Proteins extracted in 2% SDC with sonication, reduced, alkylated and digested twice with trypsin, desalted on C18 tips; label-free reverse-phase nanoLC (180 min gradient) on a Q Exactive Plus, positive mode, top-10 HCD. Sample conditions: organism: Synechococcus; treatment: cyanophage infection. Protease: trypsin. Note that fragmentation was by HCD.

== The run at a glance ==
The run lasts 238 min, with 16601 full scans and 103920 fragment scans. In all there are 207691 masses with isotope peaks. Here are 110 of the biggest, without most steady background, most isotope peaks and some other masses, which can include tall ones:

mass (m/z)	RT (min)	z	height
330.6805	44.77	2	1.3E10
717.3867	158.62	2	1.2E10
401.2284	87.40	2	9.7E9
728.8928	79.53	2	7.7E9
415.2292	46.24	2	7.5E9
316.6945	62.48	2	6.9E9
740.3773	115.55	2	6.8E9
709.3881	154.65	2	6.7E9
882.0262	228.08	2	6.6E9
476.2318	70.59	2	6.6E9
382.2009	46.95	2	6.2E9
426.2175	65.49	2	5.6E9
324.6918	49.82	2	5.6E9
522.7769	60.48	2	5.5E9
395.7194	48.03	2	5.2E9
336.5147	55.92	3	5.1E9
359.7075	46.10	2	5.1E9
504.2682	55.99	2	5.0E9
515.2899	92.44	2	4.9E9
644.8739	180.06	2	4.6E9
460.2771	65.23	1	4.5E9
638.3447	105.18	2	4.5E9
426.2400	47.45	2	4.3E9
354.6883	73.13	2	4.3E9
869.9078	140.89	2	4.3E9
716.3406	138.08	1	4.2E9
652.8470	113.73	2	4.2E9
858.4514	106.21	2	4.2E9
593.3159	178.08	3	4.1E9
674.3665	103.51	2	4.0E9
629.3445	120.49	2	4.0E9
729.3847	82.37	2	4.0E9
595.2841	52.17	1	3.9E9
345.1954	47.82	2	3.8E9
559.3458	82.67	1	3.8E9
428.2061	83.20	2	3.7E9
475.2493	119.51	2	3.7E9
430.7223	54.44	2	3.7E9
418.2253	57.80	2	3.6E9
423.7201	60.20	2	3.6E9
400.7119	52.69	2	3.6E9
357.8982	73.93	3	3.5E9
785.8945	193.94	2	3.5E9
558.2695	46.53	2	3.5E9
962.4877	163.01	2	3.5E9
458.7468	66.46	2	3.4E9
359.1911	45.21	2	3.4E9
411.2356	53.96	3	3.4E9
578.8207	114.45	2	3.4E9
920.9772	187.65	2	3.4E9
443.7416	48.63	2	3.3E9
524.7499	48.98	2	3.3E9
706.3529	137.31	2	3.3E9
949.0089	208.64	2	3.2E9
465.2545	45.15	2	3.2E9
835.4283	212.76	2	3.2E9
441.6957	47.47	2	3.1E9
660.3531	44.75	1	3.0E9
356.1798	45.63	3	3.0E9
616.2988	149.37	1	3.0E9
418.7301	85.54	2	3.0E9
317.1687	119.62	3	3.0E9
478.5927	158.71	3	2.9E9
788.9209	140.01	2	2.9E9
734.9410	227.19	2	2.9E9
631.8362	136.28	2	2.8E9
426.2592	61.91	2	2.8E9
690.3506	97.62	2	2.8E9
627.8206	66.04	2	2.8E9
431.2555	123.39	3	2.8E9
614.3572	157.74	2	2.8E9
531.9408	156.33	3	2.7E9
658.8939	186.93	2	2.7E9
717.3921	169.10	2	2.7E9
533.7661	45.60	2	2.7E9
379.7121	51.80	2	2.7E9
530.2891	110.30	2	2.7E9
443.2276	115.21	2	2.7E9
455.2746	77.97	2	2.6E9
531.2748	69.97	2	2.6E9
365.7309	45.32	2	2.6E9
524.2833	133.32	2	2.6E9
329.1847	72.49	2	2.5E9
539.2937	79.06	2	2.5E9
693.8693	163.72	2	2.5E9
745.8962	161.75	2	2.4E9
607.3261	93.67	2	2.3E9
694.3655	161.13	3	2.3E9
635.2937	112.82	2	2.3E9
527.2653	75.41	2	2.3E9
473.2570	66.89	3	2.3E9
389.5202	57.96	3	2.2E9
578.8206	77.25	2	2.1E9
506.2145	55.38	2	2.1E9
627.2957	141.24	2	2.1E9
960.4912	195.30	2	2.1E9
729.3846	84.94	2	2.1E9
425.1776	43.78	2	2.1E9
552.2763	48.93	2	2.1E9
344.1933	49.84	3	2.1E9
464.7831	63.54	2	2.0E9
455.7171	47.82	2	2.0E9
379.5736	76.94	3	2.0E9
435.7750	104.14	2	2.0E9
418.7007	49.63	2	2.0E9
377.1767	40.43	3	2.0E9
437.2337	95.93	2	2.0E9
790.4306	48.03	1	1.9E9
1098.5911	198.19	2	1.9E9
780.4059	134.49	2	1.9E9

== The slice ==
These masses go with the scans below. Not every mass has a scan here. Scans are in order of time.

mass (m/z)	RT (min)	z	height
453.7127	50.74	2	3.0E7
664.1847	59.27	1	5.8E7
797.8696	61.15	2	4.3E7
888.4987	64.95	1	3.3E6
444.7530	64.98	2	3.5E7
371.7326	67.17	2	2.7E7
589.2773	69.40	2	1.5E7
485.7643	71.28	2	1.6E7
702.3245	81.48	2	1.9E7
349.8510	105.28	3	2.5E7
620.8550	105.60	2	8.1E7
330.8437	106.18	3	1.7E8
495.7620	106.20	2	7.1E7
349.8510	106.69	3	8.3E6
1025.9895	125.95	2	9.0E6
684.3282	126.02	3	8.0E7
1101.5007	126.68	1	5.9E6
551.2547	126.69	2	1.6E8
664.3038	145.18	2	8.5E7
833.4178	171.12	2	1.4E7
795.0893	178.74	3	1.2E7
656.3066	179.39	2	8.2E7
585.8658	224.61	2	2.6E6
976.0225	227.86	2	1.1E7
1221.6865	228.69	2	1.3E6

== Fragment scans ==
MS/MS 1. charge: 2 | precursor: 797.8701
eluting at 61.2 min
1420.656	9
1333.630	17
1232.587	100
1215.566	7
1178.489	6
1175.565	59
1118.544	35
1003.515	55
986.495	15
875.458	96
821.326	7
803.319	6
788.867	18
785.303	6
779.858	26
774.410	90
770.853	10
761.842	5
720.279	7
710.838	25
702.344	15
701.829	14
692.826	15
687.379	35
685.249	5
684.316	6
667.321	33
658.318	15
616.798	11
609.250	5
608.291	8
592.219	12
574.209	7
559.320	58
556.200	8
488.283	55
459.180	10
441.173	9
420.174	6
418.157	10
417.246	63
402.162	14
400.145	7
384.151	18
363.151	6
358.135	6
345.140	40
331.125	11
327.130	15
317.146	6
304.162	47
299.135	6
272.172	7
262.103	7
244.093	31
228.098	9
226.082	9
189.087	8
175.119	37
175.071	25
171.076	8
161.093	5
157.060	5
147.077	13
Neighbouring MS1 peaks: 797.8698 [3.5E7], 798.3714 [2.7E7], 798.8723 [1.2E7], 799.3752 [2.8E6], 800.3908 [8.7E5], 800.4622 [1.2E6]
Matched peaks: y12 1232.587 | y8 875.458 | y7 774.410 | y3 417.246 | y11 1175.565 | y5 559.320 | y4 488.283 | y9 1003.515 | y2 304.162 | b4-H2O 345.140 | y1 175.119 | y10 1118.544 | y6 687.379 | y13++ 667.321 | b3-H2O 244.093 | y14++ 710.838 | b2 175.071 | prec-H2O++ 788.867 | y13 1333.630 | y9-NH3 986.495 | y13-H2O++ 658.318 | y14-H2O++ 701.829 | b5-H2O 402.162 | a2 147.077 | b7 592.219 | int(TGGD) 331.125 | y12++ 616.798 | b6-H2O 459.180 | y14 1420.656 | int(ST) 189.087 | int(ST-H2O) 171.076 | b9 821.326 | y12-NH3 1215.566 | b7-H2O 574.209 | b8 720.279 | b3 262.103 | int(GGDQ) 358.135 | b5 420.174 | b4 363.151 | int(QTS) 317.146 | int(QTS-H2O) 299.135 | b9-H2O 803.319 | b13 1178.489 | b2-H2O 157.060 | int(ST-CO) 161.093
Peptide candidates:
* SSSTGGDQTSQAALER [0.99]

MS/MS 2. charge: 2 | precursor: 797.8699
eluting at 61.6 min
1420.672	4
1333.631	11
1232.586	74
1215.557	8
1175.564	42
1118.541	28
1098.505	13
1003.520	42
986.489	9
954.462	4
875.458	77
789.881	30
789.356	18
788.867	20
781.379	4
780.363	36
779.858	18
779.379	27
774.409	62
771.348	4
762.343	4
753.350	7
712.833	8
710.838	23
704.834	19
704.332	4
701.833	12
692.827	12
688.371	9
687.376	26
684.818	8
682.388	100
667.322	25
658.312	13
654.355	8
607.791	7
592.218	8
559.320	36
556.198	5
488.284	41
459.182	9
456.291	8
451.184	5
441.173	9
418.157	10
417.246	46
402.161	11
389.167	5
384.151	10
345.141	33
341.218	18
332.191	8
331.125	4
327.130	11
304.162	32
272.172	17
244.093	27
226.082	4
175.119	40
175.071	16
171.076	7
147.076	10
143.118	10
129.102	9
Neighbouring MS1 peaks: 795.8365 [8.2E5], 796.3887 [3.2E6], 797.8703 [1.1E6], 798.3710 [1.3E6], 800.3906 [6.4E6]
Same precursor as scan 1 and at about the same time. Shared peaks include that scan's y9, y10, y11, y12, y13, y13++, y14 and y14++.
Matched peaks: y8 875.458 | y12 1232.586 | y7 774.409 | y3 417.246 | y11 1175.564 | y9 1003.520 | y4 488.284 | y1 175.119 | y5 559.320 | b4-H2O 345.141 | y2 304.162 | y10 1118.541 | b3-H2O 244.093 | y6 687.376 | y13++ 667.322 | y14++ 710.838 | prec-H2O++ 788.867 | prec-NH3++ 789.356 | b2 175.071 | y13-H2O++ 658.312 | y14-H2O++ 701.833 | y13 1333.631 | b5-H2O 402.161 | a2 147.076 | b6-H2O 459.182 | y9-NH3 986.489 | b7 592.218 | y12-NH3 1215.557 | y12-H2O++ 607.791 | int(TGGD) 331.125 | y14 1420.672
Peptide candidates:
* SSSTGGDQTSQAALER [0.99]

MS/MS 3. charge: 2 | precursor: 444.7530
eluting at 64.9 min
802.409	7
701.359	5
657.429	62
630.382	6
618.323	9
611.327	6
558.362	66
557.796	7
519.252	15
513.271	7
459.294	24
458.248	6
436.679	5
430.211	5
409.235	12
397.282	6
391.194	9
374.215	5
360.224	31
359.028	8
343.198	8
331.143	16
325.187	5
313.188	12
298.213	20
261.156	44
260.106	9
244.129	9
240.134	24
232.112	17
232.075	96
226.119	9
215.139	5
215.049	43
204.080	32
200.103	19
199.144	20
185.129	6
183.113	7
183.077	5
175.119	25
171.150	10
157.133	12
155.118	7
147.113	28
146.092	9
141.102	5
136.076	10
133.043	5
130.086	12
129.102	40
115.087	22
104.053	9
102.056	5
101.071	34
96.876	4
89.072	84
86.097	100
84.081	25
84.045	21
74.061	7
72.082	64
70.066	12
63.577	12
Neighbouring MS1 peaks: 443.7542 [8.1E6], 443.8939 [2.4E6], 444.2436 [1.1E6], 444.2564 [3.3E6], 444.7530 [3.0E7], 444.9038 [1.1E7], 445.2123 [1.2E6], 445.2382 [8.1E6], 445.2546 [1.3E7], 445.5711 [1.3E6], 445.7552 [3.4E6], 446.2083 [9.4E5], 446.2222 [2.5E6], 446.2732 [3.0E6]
Matched peaks: b2 232.075 | y5 558.362 | Imm-V 72.082 | y6 657.429 | y2 261.156 | y1-H2O 129.102 | a2 204.080 | y3 360.224 | y1 147.113 | Imm-K-NH3 84.081 | y4 459.294 | int(VVV) 298.213 | int(VV) 199.144 | int(C(+57.02)V-CO) 232.112 | b3 331.143 | y1-NH3 130.086 | int(VVN) 313.188 | y7++ 409.235 | int(VV-CO) 171.150 | y2-NH3 244.129 | int(C(+57.02)V) 260.106 | y3-NH3 343.198 | int(VVVV) 397.282 | b4 430.211 | Imm-C(cam) 133.043
Peptide candidates:
* AC(+57.02)VVVVNK [0.99]

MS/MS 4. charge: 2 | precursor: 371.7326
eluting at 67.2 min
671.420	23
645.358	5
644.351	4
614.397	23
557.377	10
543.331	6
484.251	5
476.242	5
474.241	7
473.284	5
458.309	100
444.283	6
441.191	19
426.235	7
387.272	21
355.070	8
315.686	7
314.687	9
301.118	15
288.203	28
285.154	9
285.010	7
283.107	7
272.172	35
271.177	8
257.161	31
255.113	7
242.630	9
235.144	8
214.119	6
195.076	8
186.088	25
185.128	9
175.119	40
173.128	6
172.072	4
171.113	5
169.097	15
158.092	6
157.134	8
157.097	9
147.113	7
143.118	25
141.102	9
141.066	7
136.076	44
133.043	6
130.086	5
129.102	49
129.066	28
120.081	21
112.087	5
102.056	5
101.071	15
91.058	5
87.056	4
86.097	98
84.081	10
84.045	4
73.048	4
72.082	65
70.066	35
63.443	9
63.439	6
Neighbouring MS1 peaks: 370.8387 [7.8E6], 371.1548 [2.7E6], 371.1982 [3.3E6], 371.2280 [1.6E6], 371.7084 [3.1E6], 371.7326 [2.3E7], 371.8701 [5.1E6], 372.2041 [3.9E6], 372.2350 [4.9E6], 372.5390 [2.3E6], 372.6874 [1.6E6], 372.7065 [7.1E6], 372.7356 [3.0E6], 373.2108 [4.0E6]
Matched peaks: Imm-L/I 86.097 | Imm-V 72.082 | y1 175.119 | b1 129.066 | y2 288.203 | b2 186.088 | y6 614.397 | y3 387.272 | a1 101.071 | y5 557.377 | a3 271.177 | a2 158.092 | Imm-R-NH3 112.087
Peptide candidates:
* (+57.02)-AGLGVIR [0.85]

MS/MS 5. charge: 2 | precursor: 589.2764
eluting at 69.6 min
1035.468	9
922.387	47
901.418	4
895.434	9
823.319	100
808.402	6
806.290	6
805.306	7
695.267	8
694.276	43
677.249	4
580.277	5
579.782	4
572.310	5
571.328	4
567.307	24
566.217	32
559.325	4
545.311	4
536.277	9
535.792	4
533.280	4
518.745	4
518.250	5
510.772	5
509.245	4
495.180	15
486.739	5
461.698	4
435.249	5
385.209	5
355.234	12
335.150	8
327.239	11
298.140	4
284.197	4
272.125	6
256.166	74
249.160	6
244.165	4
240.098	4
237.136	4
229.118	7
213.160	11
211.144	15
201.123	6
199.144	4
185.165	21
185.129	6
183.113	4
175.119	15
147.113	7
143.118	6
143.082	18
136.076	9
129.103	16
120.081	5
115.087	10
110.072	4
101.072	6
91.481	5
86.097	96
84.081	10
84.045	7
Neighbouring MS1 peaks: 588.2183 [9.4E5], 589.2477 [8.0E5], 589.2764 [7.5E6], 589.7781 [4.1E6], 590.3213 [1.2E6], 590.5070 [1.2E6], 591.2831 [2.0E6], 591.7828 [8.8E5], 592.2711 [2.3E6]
Matched peaks: y6 823.319 | Imm-L/I 86.097 | b3 256.166 | y7 922.387 | y5 694.276 | y4 566.217 | int(LV-CO) 185.165 | b2 143.082 | y3 495.180 | y1 175.119 | b4 355.234 | a4 327.239 | int(LV) 213.160 | a2 115.087 | y8 1035.468 | y2 335.150 | int(VE) 229.118 | y6-H2O 805.306 | Imm-E-H2O 84.045 | Imm-Q 101.072 | int(VE-CO) 201.123 | int(AL) 185.129 | y6-NH3 806.290 | prec-H2O++ 580.277 | y5-NH3 677.249 | int(ALV) 284.197 | y7++ 461.698
Peptide candidates:
* AALVEQAC(+57.02)C(+57.02)R [0.99]

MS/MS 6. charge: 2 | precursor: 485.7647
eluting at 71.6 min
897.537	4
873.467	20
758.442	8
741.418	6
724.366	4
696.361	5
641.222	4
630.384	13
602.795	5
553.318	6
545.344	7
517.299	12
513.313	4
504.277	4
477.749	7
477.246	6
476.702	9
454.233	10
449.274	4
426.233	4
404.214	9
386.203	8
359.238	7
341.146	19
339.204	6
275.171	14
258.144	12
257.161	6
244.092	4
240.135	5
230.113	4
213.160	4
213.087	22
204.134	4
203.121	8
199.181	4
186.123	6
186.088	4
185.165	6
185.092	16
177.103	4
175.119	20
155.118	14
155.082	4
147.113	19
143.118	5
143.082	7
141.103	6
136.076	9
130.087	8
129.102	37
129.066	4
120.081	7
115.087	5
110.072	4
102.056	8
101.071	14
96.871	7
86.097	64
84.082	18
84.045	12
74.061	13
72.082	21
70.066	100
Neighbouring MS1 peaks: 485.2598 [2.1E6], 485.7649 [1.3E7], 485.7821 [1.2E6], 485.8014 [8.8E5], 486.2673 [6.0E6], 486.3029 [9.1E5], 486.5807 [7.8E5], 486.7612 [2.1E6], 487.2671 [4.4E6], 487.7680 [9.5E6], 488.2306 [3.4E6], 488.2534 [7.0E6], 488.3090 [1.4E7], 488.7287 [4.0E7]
Matched peaks: Imm-L/I 86.097 | Imm-V 72.082 | y1 175.119 | Imm-Q 101.071 | Imm-Q-NH3 84.045 | Imm-F 120.081 | prec-NH3++ iso1 477.749 | y4 553.318 | prec-NH3++ 477.246 | a2 177.103 | Imm-H 110.072
Peptide candidates:
* GFNVIHQR [0.85]

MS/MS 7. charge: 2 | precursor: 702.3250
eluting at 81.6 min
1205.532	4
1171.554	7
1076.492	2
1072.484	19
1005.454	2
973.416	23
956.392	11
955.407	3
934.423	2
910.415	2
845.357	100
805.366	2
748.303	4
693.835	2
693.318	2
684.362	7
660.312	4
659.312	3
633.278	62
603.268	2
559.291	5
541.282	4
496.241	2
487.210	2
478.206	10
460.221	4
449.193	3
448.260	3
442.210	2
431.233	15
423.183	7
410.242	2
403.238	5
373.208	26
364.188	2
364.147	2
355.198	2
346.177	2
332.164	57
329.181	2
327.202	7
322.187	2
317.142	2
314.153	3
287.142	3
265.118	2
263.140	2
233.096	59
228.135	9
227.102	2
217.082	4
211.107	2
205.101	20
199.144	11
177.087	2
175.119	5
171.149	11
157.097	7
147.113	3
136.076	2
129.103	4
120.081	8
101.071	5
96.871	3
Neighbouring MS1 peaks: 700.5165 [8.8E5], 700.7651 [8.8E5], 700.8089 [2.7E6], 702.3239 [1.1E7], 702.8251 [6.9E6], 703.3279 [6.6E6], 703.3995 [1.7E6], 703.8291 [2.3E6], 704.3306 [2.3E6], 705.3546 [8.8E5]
Matched peaks: y8 845.357 | y6 633.278 | b2 233.096 | b3 332.164 | y9 973.416 | a2 205.101 | y10 1072.484 | b4 431.233 | y9-NH3 956.392 | int(VV-CO) 171.149 | int(VV) 199.144 | y9-H2O++ 478.206 | int(VQ) 228.135 | y11 1171.554 | int(VVQ) 327.202 | y8++ 423.183 | b5 559.291 | y1 175.119 | Imm-Q 101.071 | a4 403.238 | b5-H2O 541.282 | y7 748.303 | y9-H2O 955.407 | b3-H2O 314.153 | y4 449.193 | y6++ 317.142 | y9++ 487.210 | prec-H2O++ 693.318
Peptide candidates:
* TMVVQPDPSGGC(+57.02)R [0.99]

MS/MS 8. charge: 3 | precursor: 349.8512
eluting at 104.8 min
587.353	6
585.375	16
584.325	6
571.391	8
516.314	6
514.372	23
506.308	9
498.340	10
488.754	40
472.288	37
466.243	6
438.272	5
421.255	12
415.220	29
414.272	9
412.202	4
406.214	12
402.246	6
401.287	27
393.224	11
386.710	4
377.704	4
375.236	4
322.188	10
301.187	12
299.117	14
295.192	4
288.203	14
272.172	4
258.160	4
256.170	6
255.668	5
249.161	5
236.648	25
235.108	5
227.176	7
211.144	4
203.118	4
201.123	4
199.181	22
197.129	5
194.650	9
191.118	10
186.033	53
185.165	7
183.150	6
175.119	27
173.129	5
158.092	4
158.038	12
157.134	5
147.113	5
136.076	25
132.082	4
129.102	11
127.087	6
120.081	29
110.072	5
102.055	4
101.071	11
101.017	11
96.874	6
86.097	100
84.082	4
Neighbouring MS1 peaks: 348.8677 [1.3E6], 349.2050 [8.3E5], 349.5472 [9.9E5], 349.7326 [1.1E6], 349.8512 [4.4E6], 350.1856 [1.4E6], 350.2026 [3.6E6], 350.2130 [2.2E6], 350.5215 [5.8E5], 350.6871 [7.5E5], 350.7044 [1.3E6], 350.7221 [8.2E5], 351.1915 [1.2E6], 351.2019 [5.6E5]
Matched peaks: Imm-L/I 86.097 | y7++ 488.754 | y6++ 415.220 | Imm-F 120.081 | y1 175.119 | y6-H2O++ 406.214 | y3 393.224 | a2 191.118 | y5++ 322.188 | y4 506.308 | Imm-H 110.072 | y1-NH3 158.092
Peptide candidates:
* AFE(+57.02)HIFAR [0.55]
* AFEH(+57.02)IFAR [0.15]
Localization is not certain.

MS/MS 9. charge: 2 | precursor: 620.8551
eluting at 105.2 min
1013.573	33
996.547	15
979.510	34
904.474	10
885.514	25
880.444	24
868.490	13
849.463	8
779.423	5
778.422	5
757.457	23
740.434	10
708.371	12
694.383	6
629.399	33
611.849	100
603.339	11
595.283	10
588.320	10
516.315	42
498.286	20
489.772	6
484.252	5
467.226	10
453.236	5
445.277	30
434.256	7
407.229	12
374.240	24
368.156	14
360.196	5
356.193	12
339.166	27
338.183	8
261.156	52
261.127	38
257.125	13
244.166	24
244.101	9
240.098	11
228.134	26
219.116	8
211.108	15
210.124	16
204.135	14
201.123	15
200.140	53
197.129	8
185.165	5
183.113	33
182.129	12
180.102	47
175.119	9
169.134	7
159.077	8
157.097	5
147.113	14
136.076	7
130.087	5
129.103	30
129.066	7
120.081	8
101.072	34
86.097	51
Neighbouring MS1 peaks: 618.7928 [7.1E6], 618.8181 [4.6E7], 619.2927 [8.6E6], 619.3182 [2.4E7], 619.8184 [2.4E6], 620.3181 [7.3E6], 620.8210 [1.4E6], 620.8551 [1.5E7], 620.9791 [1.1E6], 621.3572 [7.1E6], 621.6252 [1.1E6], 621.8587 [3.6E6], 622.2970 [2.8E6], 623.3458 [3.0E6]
Matched peaks: prec-H2O++ 611.849 | a2 200.140 | y3 261.156 | Imm-L/I 86.097 | y6 516.315 | a1 101.072 | y10 1013.573 | y7 629.399 | y5 445.277 | y1-H2O 129.103 | b3-NH3 339.166 | b2 228.134 | y9 885.514 | y4 374.240 | y8 757.457 | b2-H2O 210.124 | y10-NH3 996.547 | b2-NH3 211.108 | y2 204.135 | y1 147.113 | int(QQ) 257.125 | y9-NH3 868.490 | b3 356.193 | b6-NH3 708.371 | b5-NH3 595.283 | y8-NH3 740.434 | b4-NH3 467.226 | b3-H2O 338.183 | b8-H2O 849.463 | y1-NH3 130.087 | b7-H2O 778.422 | b4 484.252
Peptide candidates:
* QVQQQLAALGGK [0.99]

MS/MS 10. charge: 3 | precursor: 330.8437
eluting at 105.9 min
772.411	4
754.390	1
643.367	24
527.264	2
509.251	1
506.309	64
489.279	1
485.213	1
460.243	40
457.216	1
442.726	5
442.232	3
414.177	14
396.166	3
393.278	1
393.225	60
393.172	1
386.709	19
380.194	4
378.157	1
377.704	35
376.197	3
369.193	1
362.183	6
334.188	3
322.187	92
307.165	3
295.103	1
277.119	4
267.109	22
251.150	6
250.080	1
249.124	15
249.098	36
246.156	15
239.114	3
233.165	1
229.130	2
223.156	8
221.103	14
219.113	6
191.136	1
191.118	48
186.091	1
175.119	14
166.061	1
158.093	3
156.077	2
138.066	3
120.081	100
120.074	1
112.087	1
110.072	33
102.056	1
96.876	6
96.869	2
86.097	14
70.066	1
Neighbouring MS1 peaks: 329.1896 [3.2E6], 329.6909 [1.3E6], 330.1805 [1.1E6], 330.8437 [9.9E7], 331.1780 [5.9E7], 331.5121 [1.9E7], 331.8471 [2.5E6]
Matched peaks: Imm-F 120.081 | y5++ 322.187 | y4 506.309 | y3 393.225 | a2 191.118 | y7++ 460.243 | int(EH-H2O) 249.098 | y6-H2O++ 377.704 | Imm-H 110.072 | y5 643.367 | int(EH) 267.109 | y6++ 386.709 | int(FE-CO) 249.124 | y2 246.156 | y1 175.119 | int(FEH) 414.177 | Imm-L/I 86.097 | int(HI-CO) 223.156 | int(EHI-H2O) 362.183 | int(HI) 251.150 | b2 219.113 | int(FE) 277.119 | y6 772.411 | int(EHI) 380.194 | int(EH-CO) 239.114 | y1-NH3 158.093 | int(FEH-H2O) 396.166 | y7+++ 307.165 | y3-NH3 376.197 | y2-NH3 229.130 | int(FEHI) 527.264 | Imm-E 102.056 | b4 485.213 | a4 457.216 | y4-NH3 489.279 | Imm-R-NH3 112.087
Peptide candidates:
* AFEHIFAR [0.99]

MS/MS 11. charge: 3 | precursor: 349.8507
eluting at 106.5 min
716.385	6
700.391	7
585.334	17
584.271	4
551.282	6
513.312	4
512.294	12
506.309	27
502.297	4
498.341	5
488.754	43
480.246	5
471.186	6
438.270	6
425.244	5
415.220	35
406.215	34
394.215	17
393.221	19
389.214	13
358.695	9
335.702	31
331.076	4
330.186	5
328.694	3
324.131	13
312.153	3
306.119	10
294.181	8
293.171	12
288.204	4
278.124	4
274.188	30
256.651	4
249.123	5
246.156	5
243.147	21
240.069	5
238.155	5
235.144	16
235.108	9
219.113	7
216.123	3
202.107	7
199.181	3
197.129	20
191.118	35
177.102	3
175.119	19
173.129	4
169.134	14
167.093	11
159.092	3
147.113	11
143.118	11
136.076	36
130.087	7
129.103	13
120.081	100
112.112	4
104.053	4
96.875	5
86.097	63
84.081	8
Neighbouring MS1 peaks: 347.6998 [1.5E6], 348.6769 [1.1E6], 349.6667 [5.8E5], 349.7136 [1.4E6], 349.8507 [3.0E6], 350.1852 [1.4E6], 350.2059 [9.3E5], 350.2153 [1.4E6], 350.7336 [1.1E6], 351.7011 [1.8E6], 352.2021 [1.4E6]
Against scan 10, the neutral mass is about 57.02 Da heavier. Shared peaks include scan 10's b2, y1, y2, y3 and y4. Shifted by that mass, divided by the ion's charge: scan 10's y5 to 700.391, y6++ to 415.220, y7++ to 488.754.
Matched peaks: Imm-F 120.081 | Imm-L/I 86.097 | y7++ 488.754 | y6++ 415.220 | a2 191.118 | y6-H2O++ 406.215 | y4 506.309 | y1 175.119 | y3 393.221 | int(EH(+57.02)) 324.131 | int(EH(+57.02)-H2O) 306.119 | y5 700.391 | b2 219.113 | y2 246.156 | y7-NH3++ 480.246
Peptide candidates:
* AFEH(+57.02)IFAR [0.75]

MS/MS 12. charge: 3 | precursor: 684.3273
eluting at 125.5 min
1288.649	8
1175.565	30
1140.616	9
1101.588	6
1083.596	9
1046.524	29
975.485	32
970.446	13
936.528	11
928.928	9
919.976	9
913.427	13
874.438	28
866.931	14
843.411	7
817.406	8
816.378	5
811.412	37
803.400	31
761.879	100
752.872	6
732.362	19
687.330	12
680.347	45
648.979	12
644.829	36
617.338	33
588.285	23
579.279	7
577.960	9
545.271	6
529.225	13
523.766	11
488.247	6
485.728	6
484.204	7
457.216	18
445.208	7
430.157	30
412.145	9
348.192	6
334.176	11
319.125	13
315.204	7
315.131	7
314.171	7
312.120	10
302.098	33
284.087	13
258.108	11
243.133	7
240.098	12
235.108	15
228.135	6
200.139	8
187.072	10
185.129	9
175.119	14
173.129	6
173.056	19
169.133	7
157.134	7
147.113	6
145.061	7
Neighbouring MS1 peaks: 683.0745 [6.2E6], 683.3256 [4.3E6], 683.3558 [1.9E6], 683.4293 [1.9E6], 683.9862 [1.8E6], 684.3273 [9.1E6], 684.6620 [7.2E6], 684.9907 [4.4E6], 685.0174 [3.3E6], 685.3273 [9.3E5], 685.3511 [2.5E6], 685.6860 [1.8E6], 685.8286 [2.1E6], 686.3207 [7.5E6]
Matched peaks: y14++ 761.879 | y13++ 680.347 | y15++ 811.412 | y12++ 644.829 | b3 302.098 | y5 617.338 | y9 975.485 | y7 803.400 | b4 430.157 | y11 1175.565 | y10 1046.524 | y8 874.438 | y11++ 588.285 | y6 732.362 | b2 173.056 | int(YA) 235.108 | y16-NH3++ 866.931 | y1 175.119 | b3-H2O 284.087 | b5 529.225 | int(EQ-H2O) 240.098 | int(EQ) 258.108 | y10++ 523.766 | int(VYA) 334.176 | int(GE) 187.072 | b4-H2O 412.145 | int(AI) 185.129 | int(QV-CO) 200.139 | y12 1288.649 | a2 145.061 | int(GEQ) 315.131 | int(AIE) 314.171 | int(AI-CO) 157.134 | int(IE) 243.133 | y11-H2O++ 579.279 | y14-H2O++ 752.872 | int(QV) 228.135 | y9++ 488.247 | int(YAI) 348.192
Peptide candidates:
* DGEQVYAIEATAADGEQKR [0.99]
Likely interfering peptide: VDLQRPGVAFGPEGEGEPAK (3+), giving y1 147.113 | y3 315.204 | y7 687.330 | y8 816.378 | y9 913.427 | b9 936.528 | y10 970.446 | b10 1083.596 | b11 1140.616

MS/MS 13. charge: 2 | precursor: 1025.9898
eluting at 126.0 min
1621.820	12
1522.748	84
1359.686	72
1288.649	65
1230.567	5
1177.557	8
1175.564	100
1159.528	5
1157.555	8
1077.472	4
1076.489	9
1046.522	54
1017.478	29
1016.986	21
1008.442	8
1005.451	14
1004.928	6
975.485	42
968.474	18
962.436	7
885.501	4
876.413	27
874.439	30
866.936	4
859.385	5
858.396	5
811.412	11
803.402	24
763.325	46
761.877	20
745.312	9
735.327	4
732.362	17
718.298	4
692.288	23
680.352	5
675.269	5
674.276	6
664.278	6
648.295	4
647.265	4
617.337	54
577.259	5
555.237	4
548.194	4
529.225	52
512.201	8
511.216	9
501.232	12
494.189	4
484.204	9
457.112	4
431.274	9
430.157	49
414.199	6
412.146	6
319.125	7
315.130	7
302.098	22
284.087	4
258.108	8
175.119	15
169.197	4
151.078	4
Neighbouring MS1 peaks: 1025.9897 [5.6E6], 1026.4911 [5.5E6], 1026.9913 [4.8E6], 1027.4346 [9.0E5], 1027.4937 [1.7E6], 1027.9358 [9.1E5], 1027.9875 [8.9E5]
The same neutral mass as scan 12, at another charge and at about the same time. The peaks in common include that scan's y8, y9, y10, y11, y12, y13++, y14++ and y15++.
Matched peaks: y11 1175.564 | y14 1522.748 | y13 1359.686 | y12 1288.649 | y5 617.337 | y10 1046.522 | b5 529.225 | b4 430.157 | b7 763.325 | y9 975.485 | y8 874.439 | prec-NH3++ 1017.478 | b8 876.413 | y7 803.402 | b6 692.288 | b3 302.098 | prec-H2O++ 1016.986 | y14++ 761.877 | y18++ 968.474 | y6 732.362 | y1 175.119 | b9 1005.451 | a5 501.232 | y15 1621.820 | y15++ 811.412 | y3 431.274 | b10 1076.489 | b7-H2O 745.312 | b5-H2O 511.216 | b5-NH3 512.201 | y11-H2O 1157.555 | int(EQ) 258.108 | int(GEQ) 315.130 | b4-H2O 412.146 | b6-H2O 674.276 | int(GEQV) 414.199 | y13++ 680.352 | b11-H2O 1159.528 | b12-H2O 1230.567 | b6-NH3 675.269 | b8-H2O 858.396 | b8-NH3 859.385 | a7 735.327 | b3-H2O 284.087 | y16-NH3++ 866.936
Peptide candidates:
* DGEQVYAIEATAADGEQKR [0.99]

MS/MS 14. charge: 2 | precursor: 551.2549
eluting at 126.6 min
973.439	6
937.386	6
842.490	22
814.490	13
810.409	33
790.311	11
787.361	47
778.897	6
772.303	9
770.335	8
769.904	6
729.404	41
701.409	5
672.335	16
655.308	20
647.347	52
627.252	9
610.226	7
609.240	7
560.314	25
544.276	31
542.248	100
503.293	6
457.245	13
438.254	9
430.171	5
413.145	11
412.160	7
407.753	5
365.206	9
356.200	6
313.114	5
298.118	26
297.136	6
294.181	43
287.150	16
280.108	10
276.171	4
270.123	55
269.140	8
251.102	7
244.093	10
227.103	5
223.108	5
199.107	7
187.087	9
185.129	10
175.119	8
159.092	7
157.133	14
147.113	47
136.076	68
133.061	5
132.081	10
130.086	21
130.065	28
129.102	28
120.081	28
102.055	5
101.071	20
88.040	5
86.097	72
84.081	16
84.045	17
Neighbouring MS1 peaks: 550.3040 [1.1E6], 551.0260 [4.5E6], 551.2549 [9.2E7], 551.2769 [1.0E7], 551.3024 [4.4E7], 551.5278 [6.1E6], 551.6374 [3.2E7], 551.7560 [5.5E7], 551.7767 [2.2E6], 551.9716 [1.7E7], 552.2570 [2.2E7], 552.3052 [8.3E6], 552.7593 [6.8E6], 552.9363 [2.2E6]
Matched peaks: prec-H2O++ 542.248 | Imm-Y 136.076 | y6 787.361 | y1 147.113 | y2 294.181 | y4 544.276 | Imm-F 120.081 | y1-H2O 129.102 | b2-NH3 298.118 | y1-NH3 130.086 | y5-NH3 655.308 | a1 101.071 | Imm-Q-NH3 84.045 | y5 672.335 | a2 287.150 | Imm-K-NH3 84.081 | y3 457.245 | b3-NH3 413.145 | b6-H2O 790.311 | int(DQ) 244.093 | b5-H2O 627.252 | y6-NH3 770.335 | int(SY) 251.102 | Imm-W 159.092 | b3-H2O 412.160 | b7-H2O 937.386 | y7 973.439 | b2-H2O 297.136 | b3 430.171 | int(SY-CO) 223.108 | Imm-D 88.040 | y2-H2O 276.171
Peptide candidates:
* QWDQSYFK [0.99]

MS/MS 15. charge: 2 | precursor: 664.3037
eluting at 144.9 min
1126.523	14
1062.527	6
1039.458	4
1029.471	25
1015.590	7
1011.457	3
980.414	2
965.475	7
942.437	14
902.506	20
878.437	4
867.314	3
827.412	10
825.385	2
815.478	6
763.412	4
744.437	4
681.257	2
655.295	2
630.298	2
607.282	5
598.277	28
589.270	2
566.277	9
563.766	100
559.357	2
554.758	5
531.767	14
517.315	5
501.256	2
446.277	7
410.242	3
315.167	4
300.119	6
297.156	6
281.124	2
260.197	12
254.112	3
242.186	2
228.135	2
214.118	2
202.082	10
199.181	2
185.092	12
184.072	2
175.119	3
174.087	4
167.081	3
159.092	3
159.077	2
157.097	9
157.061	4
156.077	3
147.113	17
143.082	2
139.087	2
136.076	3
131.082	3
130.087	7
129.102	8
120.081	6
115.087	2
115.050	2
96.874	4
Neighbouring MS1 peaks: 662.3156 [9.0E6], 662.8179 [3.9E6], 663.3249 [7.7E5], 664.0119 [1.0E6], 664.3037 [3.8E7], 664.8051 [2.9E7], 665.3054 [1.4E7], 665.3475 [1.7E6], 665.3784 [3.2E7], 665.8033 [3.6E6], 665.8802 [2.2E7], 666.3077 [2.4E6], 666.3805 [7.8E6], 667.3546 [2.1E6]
Matched peaks: y9++ 563.766 | y10-H2O++ 598.277 | y8 1029.471 | y1 147.113 | y9 1126.523 | y7 942.437 | y9-CH4SO++ 531.767 | int(SP) 185.092 | y2 260.197 | y6 827.412 | b3 202.082 | int(SP-CO) 157.097 | y1-H2O 129.102 | y8-CH4SO 965.475 | y1-NH3 130.087 | y3 446.277 | int(PSD) 300.119 | y9-CH4SO 1062.527 | y4 517.315 | y10++ 607.282 | y9-H2O++ 554.758 | y6-CH4SO 763.412 | a3 174.087 | y7-CH4SO 878.437 | Imm-Y 136.076 | Imm-W 159.092 | int(SP-H2O) 167.081 | y8-H2O 1011.457 | int(PSDYM(+15.99)A) 681.257 | b4-H2O 281.124 | b3-H2O 184.072 | y2-H2O 242.186 | prec-H2O++ 655.295 | b2 115.050
Peptide candidates:
* GGSPSDYM(+15.99)AWLK [0.99]

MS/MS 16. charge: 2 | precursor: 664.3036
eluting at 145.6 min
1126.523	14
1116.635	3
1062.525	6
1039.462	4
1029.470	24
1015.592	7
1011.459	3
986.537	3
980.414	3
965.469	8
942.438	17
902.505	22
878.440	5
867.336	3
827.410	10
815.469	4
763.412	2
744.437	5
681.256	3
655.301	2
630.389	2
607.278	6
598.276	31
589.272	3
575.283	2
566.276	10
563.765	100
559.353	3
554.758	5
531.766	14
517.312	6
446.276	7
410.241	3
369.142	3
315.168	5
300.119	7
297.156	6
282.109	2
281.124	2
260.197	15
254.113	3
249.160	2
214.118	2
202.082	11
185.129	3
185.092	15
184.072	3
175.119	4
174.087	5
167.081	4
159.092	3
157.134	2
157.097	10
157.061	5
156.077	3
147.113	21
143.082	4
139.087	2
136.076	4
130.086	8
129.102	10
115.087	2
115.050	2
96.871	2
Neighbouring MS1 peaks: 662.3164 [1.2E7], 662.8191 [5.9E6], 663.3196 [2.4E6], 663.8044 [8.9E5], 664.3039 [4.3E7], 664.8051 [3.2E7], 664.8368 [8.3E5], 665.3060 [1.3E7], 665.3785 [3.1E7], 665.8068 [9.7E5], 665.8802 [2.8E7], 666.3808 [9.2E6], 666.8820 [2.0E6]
Same precursor as scan 15. Recurring here: scan 15's y3, y4, y6, y7, y8, y9, y9++ and y10++.
Matched peaks: y9++ 563.765 | y10-H2O++ 598.276 | y8 1029.470 | y1 147.113 | y7 942.438 | int(SP) 185.092 | y2 260.197 | y9-CH4SO++ 531.766 | y9 1126.523 | b3 202.082 | y6 827.410 | y1-H2O 129.102 | int(SP-CO) 157.097 | y8-CH4SO 965.469 | y1-NH3 130.086 | int(PSD) 300.119 | y3 446.276 | y10++ 607.278 | y4 517.312 | y9-CH4SO 1062.525 | a3 174.087 | y7-CH4SO 878.440 | y9-H2O++ 554.758 | Imm-Y 136.076 | int(SP-H2O) 167.081 | Imm-W 159.092 | b3-H2O 184.072 | y8-H2O 1011.459 | int(PSDYM(+15.99)A) 681.256 | y6-CH4SO 763.412 | b2 115.050 | int(PSD-H2O) 282.109 | y10-CH4SO++ 575.283 | b4-H2O 281.124 | prec-H2O++ 655.301
Peptide candidates:
* GGSPSDYM(+15.99)AWLK [0.99]

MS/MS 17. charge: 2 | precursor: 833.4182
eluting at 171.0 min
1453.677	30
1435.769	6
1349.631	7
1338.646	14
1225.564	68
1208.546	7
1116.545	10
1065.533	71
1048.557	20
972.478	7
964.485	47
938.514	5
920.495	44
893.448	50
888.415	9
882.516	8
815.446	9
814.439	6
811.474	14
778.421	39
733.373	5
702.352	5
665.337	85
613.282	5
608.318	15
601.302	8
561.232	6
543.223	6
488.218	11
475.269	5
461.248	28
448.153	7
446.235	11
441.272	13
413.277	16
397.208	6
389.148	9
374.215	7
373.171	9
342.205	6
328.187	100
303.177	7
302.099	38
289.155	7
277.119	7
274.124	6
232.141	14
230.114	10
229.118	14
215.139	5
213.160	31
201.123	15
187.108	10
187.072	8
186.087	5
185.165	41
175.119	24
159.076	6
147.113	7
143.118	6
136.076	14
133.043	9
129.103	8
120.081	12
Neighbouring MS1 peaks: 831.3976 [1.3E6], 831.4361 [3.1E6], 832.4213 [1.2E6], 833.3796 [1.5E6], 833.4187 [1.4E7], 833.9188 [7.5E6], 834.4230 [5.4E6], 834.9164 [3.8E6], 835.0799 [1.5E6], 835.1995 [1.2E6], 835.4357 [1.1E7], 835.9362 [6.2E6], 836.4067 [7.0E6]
Matched peaks: b3 328.187 | y6 665.337 | y10 1065.533 | y11 1225.564 | y8 893.448 | y9 964.485 | a2 185.165 | y7 778.421 | b2 213.160 | y13 1453.677 | y4 461.248 | y1 175.119 | a4 413.277 | y5 608.318 | int(LD-CO) 201.123 | y12 1338.646 | int(LD) 229.118 | b4 441.272 | Imm-F 120.081 | Imm-C(cam) 133.043 | int(DLC(+57.02)) 389.148 | b8 888.415 | int(AD) 187.072 | b5 601.302 | int(C(+57.02)TAD) 448.153 | y11-NH3 1208.546 | y2 303.177 | y3 374.215 | int(LC(+57.02)) 274.124 | int(LDL) 342.205 | int(SA) 159.076 | y11++ 613.282 | b6 702.352
Peptide candidates:
* VLDLC(+57.02)TADIGFSAQR [0.99]

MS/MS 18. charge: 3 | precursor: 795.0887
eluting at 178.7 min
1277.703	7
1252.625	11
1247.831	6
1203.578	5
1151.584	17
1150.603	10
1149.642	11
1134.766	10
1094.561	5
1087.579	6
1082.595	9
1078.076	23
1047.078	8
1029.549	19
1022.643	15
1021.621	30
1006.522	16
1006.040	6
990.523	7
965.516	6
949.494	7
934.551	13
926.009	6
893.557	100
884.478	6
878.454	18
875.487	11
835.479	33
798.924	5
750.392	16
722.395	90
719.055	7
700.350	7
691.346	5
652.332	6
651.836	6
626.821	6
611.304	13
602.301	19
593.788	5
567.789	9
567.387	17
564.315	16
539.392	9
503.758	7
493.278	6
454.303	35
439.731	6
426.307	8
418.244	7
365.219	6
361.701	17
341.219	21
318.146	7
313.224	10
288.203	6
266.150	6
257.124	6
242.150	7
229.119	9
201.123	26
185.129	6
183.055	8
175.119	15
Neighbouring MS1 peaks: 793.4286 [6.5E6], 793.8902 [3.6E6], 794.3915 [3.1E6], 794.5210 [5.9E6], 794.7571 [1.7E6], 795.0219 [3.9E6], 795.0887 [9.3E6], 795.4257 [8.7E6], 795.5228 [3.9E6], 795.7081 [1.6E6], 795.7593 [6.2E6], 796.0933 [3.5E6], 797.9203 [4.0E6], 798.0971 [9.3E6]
Matched peaks: y6 722.395 | y7 835.479 | a2 201.123 | y20++ 1078.076 | y19++ 1029.549 | y6++ 361.701 | y1 175.119 | y8 934.551 | y10 1149.642 | b2 229.119 | y20+++ 719.055 | y7++ 418.244 | y11 1277.703 | int(PPAV) 365.219 | int(PPAVGA) 493.278 | int(PPA) 266.150
Peptide candidates:
* DLPPAVGAAWQQQSVLPAEIHR [0.90]

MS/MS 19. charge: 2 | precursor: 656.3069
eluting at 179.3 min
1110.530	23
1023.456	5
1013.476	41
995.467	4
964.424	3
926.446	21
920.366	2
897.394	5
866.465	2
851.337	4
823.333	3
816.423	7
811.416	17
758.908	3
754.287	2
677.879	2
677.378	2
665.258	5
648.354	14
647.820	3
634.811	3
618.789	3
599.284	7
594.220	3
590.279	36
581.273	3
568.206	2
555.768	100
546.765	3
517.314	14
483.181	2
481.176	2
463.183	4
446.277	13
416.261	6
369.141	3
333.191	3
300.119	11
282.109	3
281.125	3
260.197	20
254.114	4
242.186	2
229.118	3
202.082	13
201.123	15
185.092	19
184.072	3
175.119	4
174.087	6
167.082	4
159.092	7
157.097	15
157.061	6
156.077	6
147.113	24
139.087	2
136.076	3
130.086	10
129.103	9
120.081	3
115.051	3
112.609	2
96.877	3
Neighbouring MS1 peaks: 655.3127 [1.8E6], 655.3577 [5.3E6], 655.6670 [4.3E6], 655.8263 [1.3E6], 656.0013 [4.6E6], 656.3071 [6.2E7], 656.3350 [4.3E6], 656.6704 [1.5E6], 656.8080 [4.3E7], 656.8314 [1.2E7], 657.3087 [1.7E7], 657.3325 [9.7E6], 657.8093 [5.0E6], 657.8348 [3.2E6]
Against scan 16, the neutral mass is about 15.99 Da lighter. Recurring here: scan 16's b2, b3, y1, y2, y3 and y4. Moved by the same mass, divided by the ion's charge: scan 16's y6 to 811.416, y7 to 926.446, y8 to 1013.476, y9 to 1110.530, y9++ to 555.768.
Matched peaks: y9++ 555.768 | y8 1013.476 | y10-H2O++ 590.279 | y1 147.113 | y9 1110.530 | y7 926.446 | y2 260.197 | int(SP) 185.092 | y6 811.416 | int(SP-CO) 157.097 | y5 648.354 | y4 517.314 | b3 202.082 | y3 446.277 | int(PSD) 300.119 | y1-NH3 130.086 | y1-H2O 129.103 | Imm-W 159.092 | y10++ 599.284 | a3 174.087 | int(PSDYMA) 665.258 | int(PSDY) 463.183 | int(SP-H2O) 167.082 | y8-H2O 995.467 | int(PSD-H2O) 282.109 | Imm-Y 136.076 | y9-H2O++ 546.765 | int(PSDYM) 594.220 | b4-H2O 281.125 | b3-H2O 184.072 | b2 115.051 | y11-H2O++ 618.789 | y2-H2O 242.186 | int(DYMA) 481.176 | b6-H2O 483.181
Peptide candidates:
* GGSPSDYMAWLK [0.99]

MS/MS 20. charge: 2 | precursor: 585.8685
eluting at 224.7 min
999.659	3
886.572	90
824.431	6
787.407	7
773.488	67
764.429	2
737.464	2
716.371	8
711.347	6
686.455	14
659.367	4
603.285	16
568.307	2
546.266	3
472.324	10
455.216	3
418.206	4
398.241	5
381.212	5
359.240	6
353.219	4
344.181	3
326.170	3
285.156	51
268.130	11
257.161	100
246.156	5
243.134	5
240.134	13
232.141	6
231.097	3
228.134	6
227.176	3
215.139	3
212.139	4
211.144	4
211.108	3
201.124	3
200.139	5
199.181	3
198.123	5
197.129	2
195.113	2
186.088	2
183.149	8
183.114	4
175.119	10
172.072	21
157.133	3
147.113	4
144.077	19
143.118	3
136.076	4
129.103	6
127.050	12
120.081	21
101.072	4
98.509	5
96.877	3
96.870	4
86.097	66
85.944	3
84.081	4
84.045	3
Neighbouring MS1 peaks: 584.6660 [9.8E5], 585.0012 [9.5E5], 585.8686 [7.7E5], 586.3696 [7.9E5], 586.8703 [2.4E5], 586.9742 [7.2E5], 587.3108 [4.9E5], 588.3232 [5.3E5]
Matched peaks: nothing assigned
Peptide candidates: no confident match

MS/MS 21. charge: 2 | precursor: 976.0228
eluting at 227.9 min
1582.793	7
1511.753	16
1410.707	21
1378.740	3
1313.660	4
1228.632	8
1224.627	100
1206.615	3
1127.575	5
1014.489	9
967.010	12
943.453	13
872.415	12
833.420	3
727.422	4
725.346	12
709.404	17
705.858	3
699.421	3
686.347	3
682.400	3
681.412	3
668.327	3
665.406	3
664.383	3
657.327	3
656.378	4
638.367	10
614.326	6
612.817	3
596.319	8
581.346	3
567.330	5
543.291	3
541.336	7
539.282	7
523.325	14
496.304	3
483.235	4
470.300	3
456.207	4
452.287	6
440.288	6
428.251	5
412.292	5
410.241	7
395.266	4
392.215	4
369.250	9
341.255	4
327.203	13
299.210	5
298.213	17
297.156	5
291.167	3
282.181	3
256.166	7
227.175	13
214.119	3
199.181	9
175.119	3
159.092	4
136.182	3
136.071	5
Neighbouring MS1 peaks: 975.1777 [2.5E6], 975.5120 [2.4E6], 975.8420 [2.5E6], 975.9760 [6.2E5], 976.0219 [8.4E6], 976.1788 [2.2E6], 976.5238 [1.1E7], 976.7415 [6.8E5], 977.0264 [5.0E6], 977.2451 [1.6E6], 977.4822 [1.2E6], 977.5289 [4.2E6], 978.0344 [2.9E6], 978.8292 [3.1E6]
Matched peaks: y12 1224.627 | y13 1410.707 | b7-H2O 709.404 | b3 298.213 | y14 1511.753 | b6-H2O 523.325 | b2 227.175 | int(LAAA) 327.203 | y9 943.453 | y8 872.415 | y7 725.346 | prec-H2O++ 967.010 | b4 369.250 | y10 1014.489 | a2 199.181 | y15 1582.793 | int(LAA) 256.166 | b6 541.336 | y5 539.282 | b5 440.288 | y11 1127.575 | a5 412.292 | Imm-W 159.092 | y4 392.215 | a4 341.255 | y12++ 612.817 | int(AAA) 214.119 | y3 291.167 | y12-H2O 1206.615 | y6 668.327 | int(PLA) 282.181 | y13++ 705.858
Peptide candidates:
* LLAAATWPLAAFGEFTSGK [0.99]

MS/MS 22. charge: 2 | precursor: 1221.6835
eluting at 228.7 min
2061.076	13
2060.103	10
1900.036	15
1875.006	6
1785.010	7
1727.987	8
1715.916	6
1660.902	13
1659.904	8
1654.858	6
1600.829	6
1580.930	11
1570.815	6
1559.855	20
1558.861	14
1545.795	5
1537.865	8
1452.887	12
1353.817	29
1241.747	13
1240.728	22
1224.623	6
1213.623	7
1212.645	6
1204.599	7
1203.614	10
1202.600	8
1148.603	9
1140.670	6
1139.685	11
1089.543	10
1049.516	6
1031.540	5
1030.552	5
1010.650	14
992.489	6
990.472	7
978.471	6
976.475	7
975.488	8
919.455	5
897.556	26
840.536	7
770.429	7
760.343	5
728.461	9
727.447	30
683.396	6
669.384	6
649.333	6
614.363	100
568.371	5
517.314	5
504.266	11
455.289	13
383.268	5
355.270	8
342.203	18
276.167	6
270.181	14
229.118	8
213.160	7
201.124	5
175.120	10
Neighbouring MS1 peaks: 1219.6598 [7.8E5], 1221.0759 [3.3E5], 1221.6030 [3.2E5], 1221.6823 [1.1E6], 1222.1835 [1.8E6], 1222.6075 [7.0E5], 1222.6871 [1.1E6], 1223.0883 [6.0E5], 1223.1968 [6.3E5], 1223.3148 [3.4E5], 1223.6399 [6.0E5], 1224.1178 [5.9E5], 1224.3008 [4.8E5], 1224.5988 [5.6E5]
Matched peaks: y6 614.363 | y7 727.447 | y13 1353.817 | y9 897.556 | y12 1240.728 | y18 1900.036 | b3 270.181 | y10 1010.650 | y14 1452.887 | y11 1139.685 | y15 1580.930 | y1 175.120 | b10 1089.543 | y19 2060.103 | a4 355.270 | y16 1727.987 | b9 990.472 | y8 840.536 | y17 1785.010 | b2 213.160 | b16 1715.916 | y2 276.167 | b4 383.268 | y19++ 1030.552 | y5 517.314 | b14 1545.795
Peptide candidates:
* VLGIC(+57.02)N(+0.98)GFQVLTELGLLPGALTR [0.98]

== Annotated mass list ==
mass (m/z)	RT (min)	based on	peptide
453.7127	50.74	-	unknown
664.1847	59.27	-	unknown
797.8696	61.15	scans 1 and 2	SSSTGGDQTSQAALER
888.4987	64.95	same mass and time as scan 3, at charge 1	AC(+57.02)VVVVNK
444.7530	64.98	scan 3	AC(+57.02)VVVVNK
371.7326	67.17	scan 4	(+57.02)-AGLGVIR
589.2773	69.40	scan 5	AALVEQAC(+57.02)C(+57.02)R
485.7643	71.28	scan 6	GFNVIHQR
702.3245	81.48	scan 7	TMVVQPDPSGGC(+57.02)R
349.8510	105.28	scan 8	AFE(+57.02)HIFAR (uncertain)
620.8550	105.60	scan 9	QVQQQLAALGGK
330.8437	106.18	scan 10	AFEHIFAR
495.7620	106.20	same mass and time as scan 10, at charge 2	AFEHIFAR
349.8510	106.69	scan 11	AFEH(+57.02)IFAR (uncertain)
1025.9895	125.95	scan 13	DGEQVYAIEATAADGEQKR
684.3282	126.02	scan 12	DGEQVYAIEATAADGEQKR
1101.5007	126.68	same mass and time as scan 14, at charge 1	QWDQSYFK
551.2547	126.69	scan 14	QWDQSYFK
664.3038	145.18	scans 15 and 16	GGSPSDYM(+15.99)AWLK
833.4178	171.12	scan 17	VLDLC(+57.02)TADIGFSAQR
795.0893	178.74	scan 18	DLPPAVGAAWQQQSVLPAEIHR
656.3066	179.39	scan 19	GGSPSDYMAWLK
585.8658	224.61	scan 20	unknown
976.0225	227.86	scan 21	LLAAATWPLAAFGEFTSGK
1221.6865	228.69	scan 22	VLGIC(+57.02)N(+0.98)GFQVLTELGLLPGALTR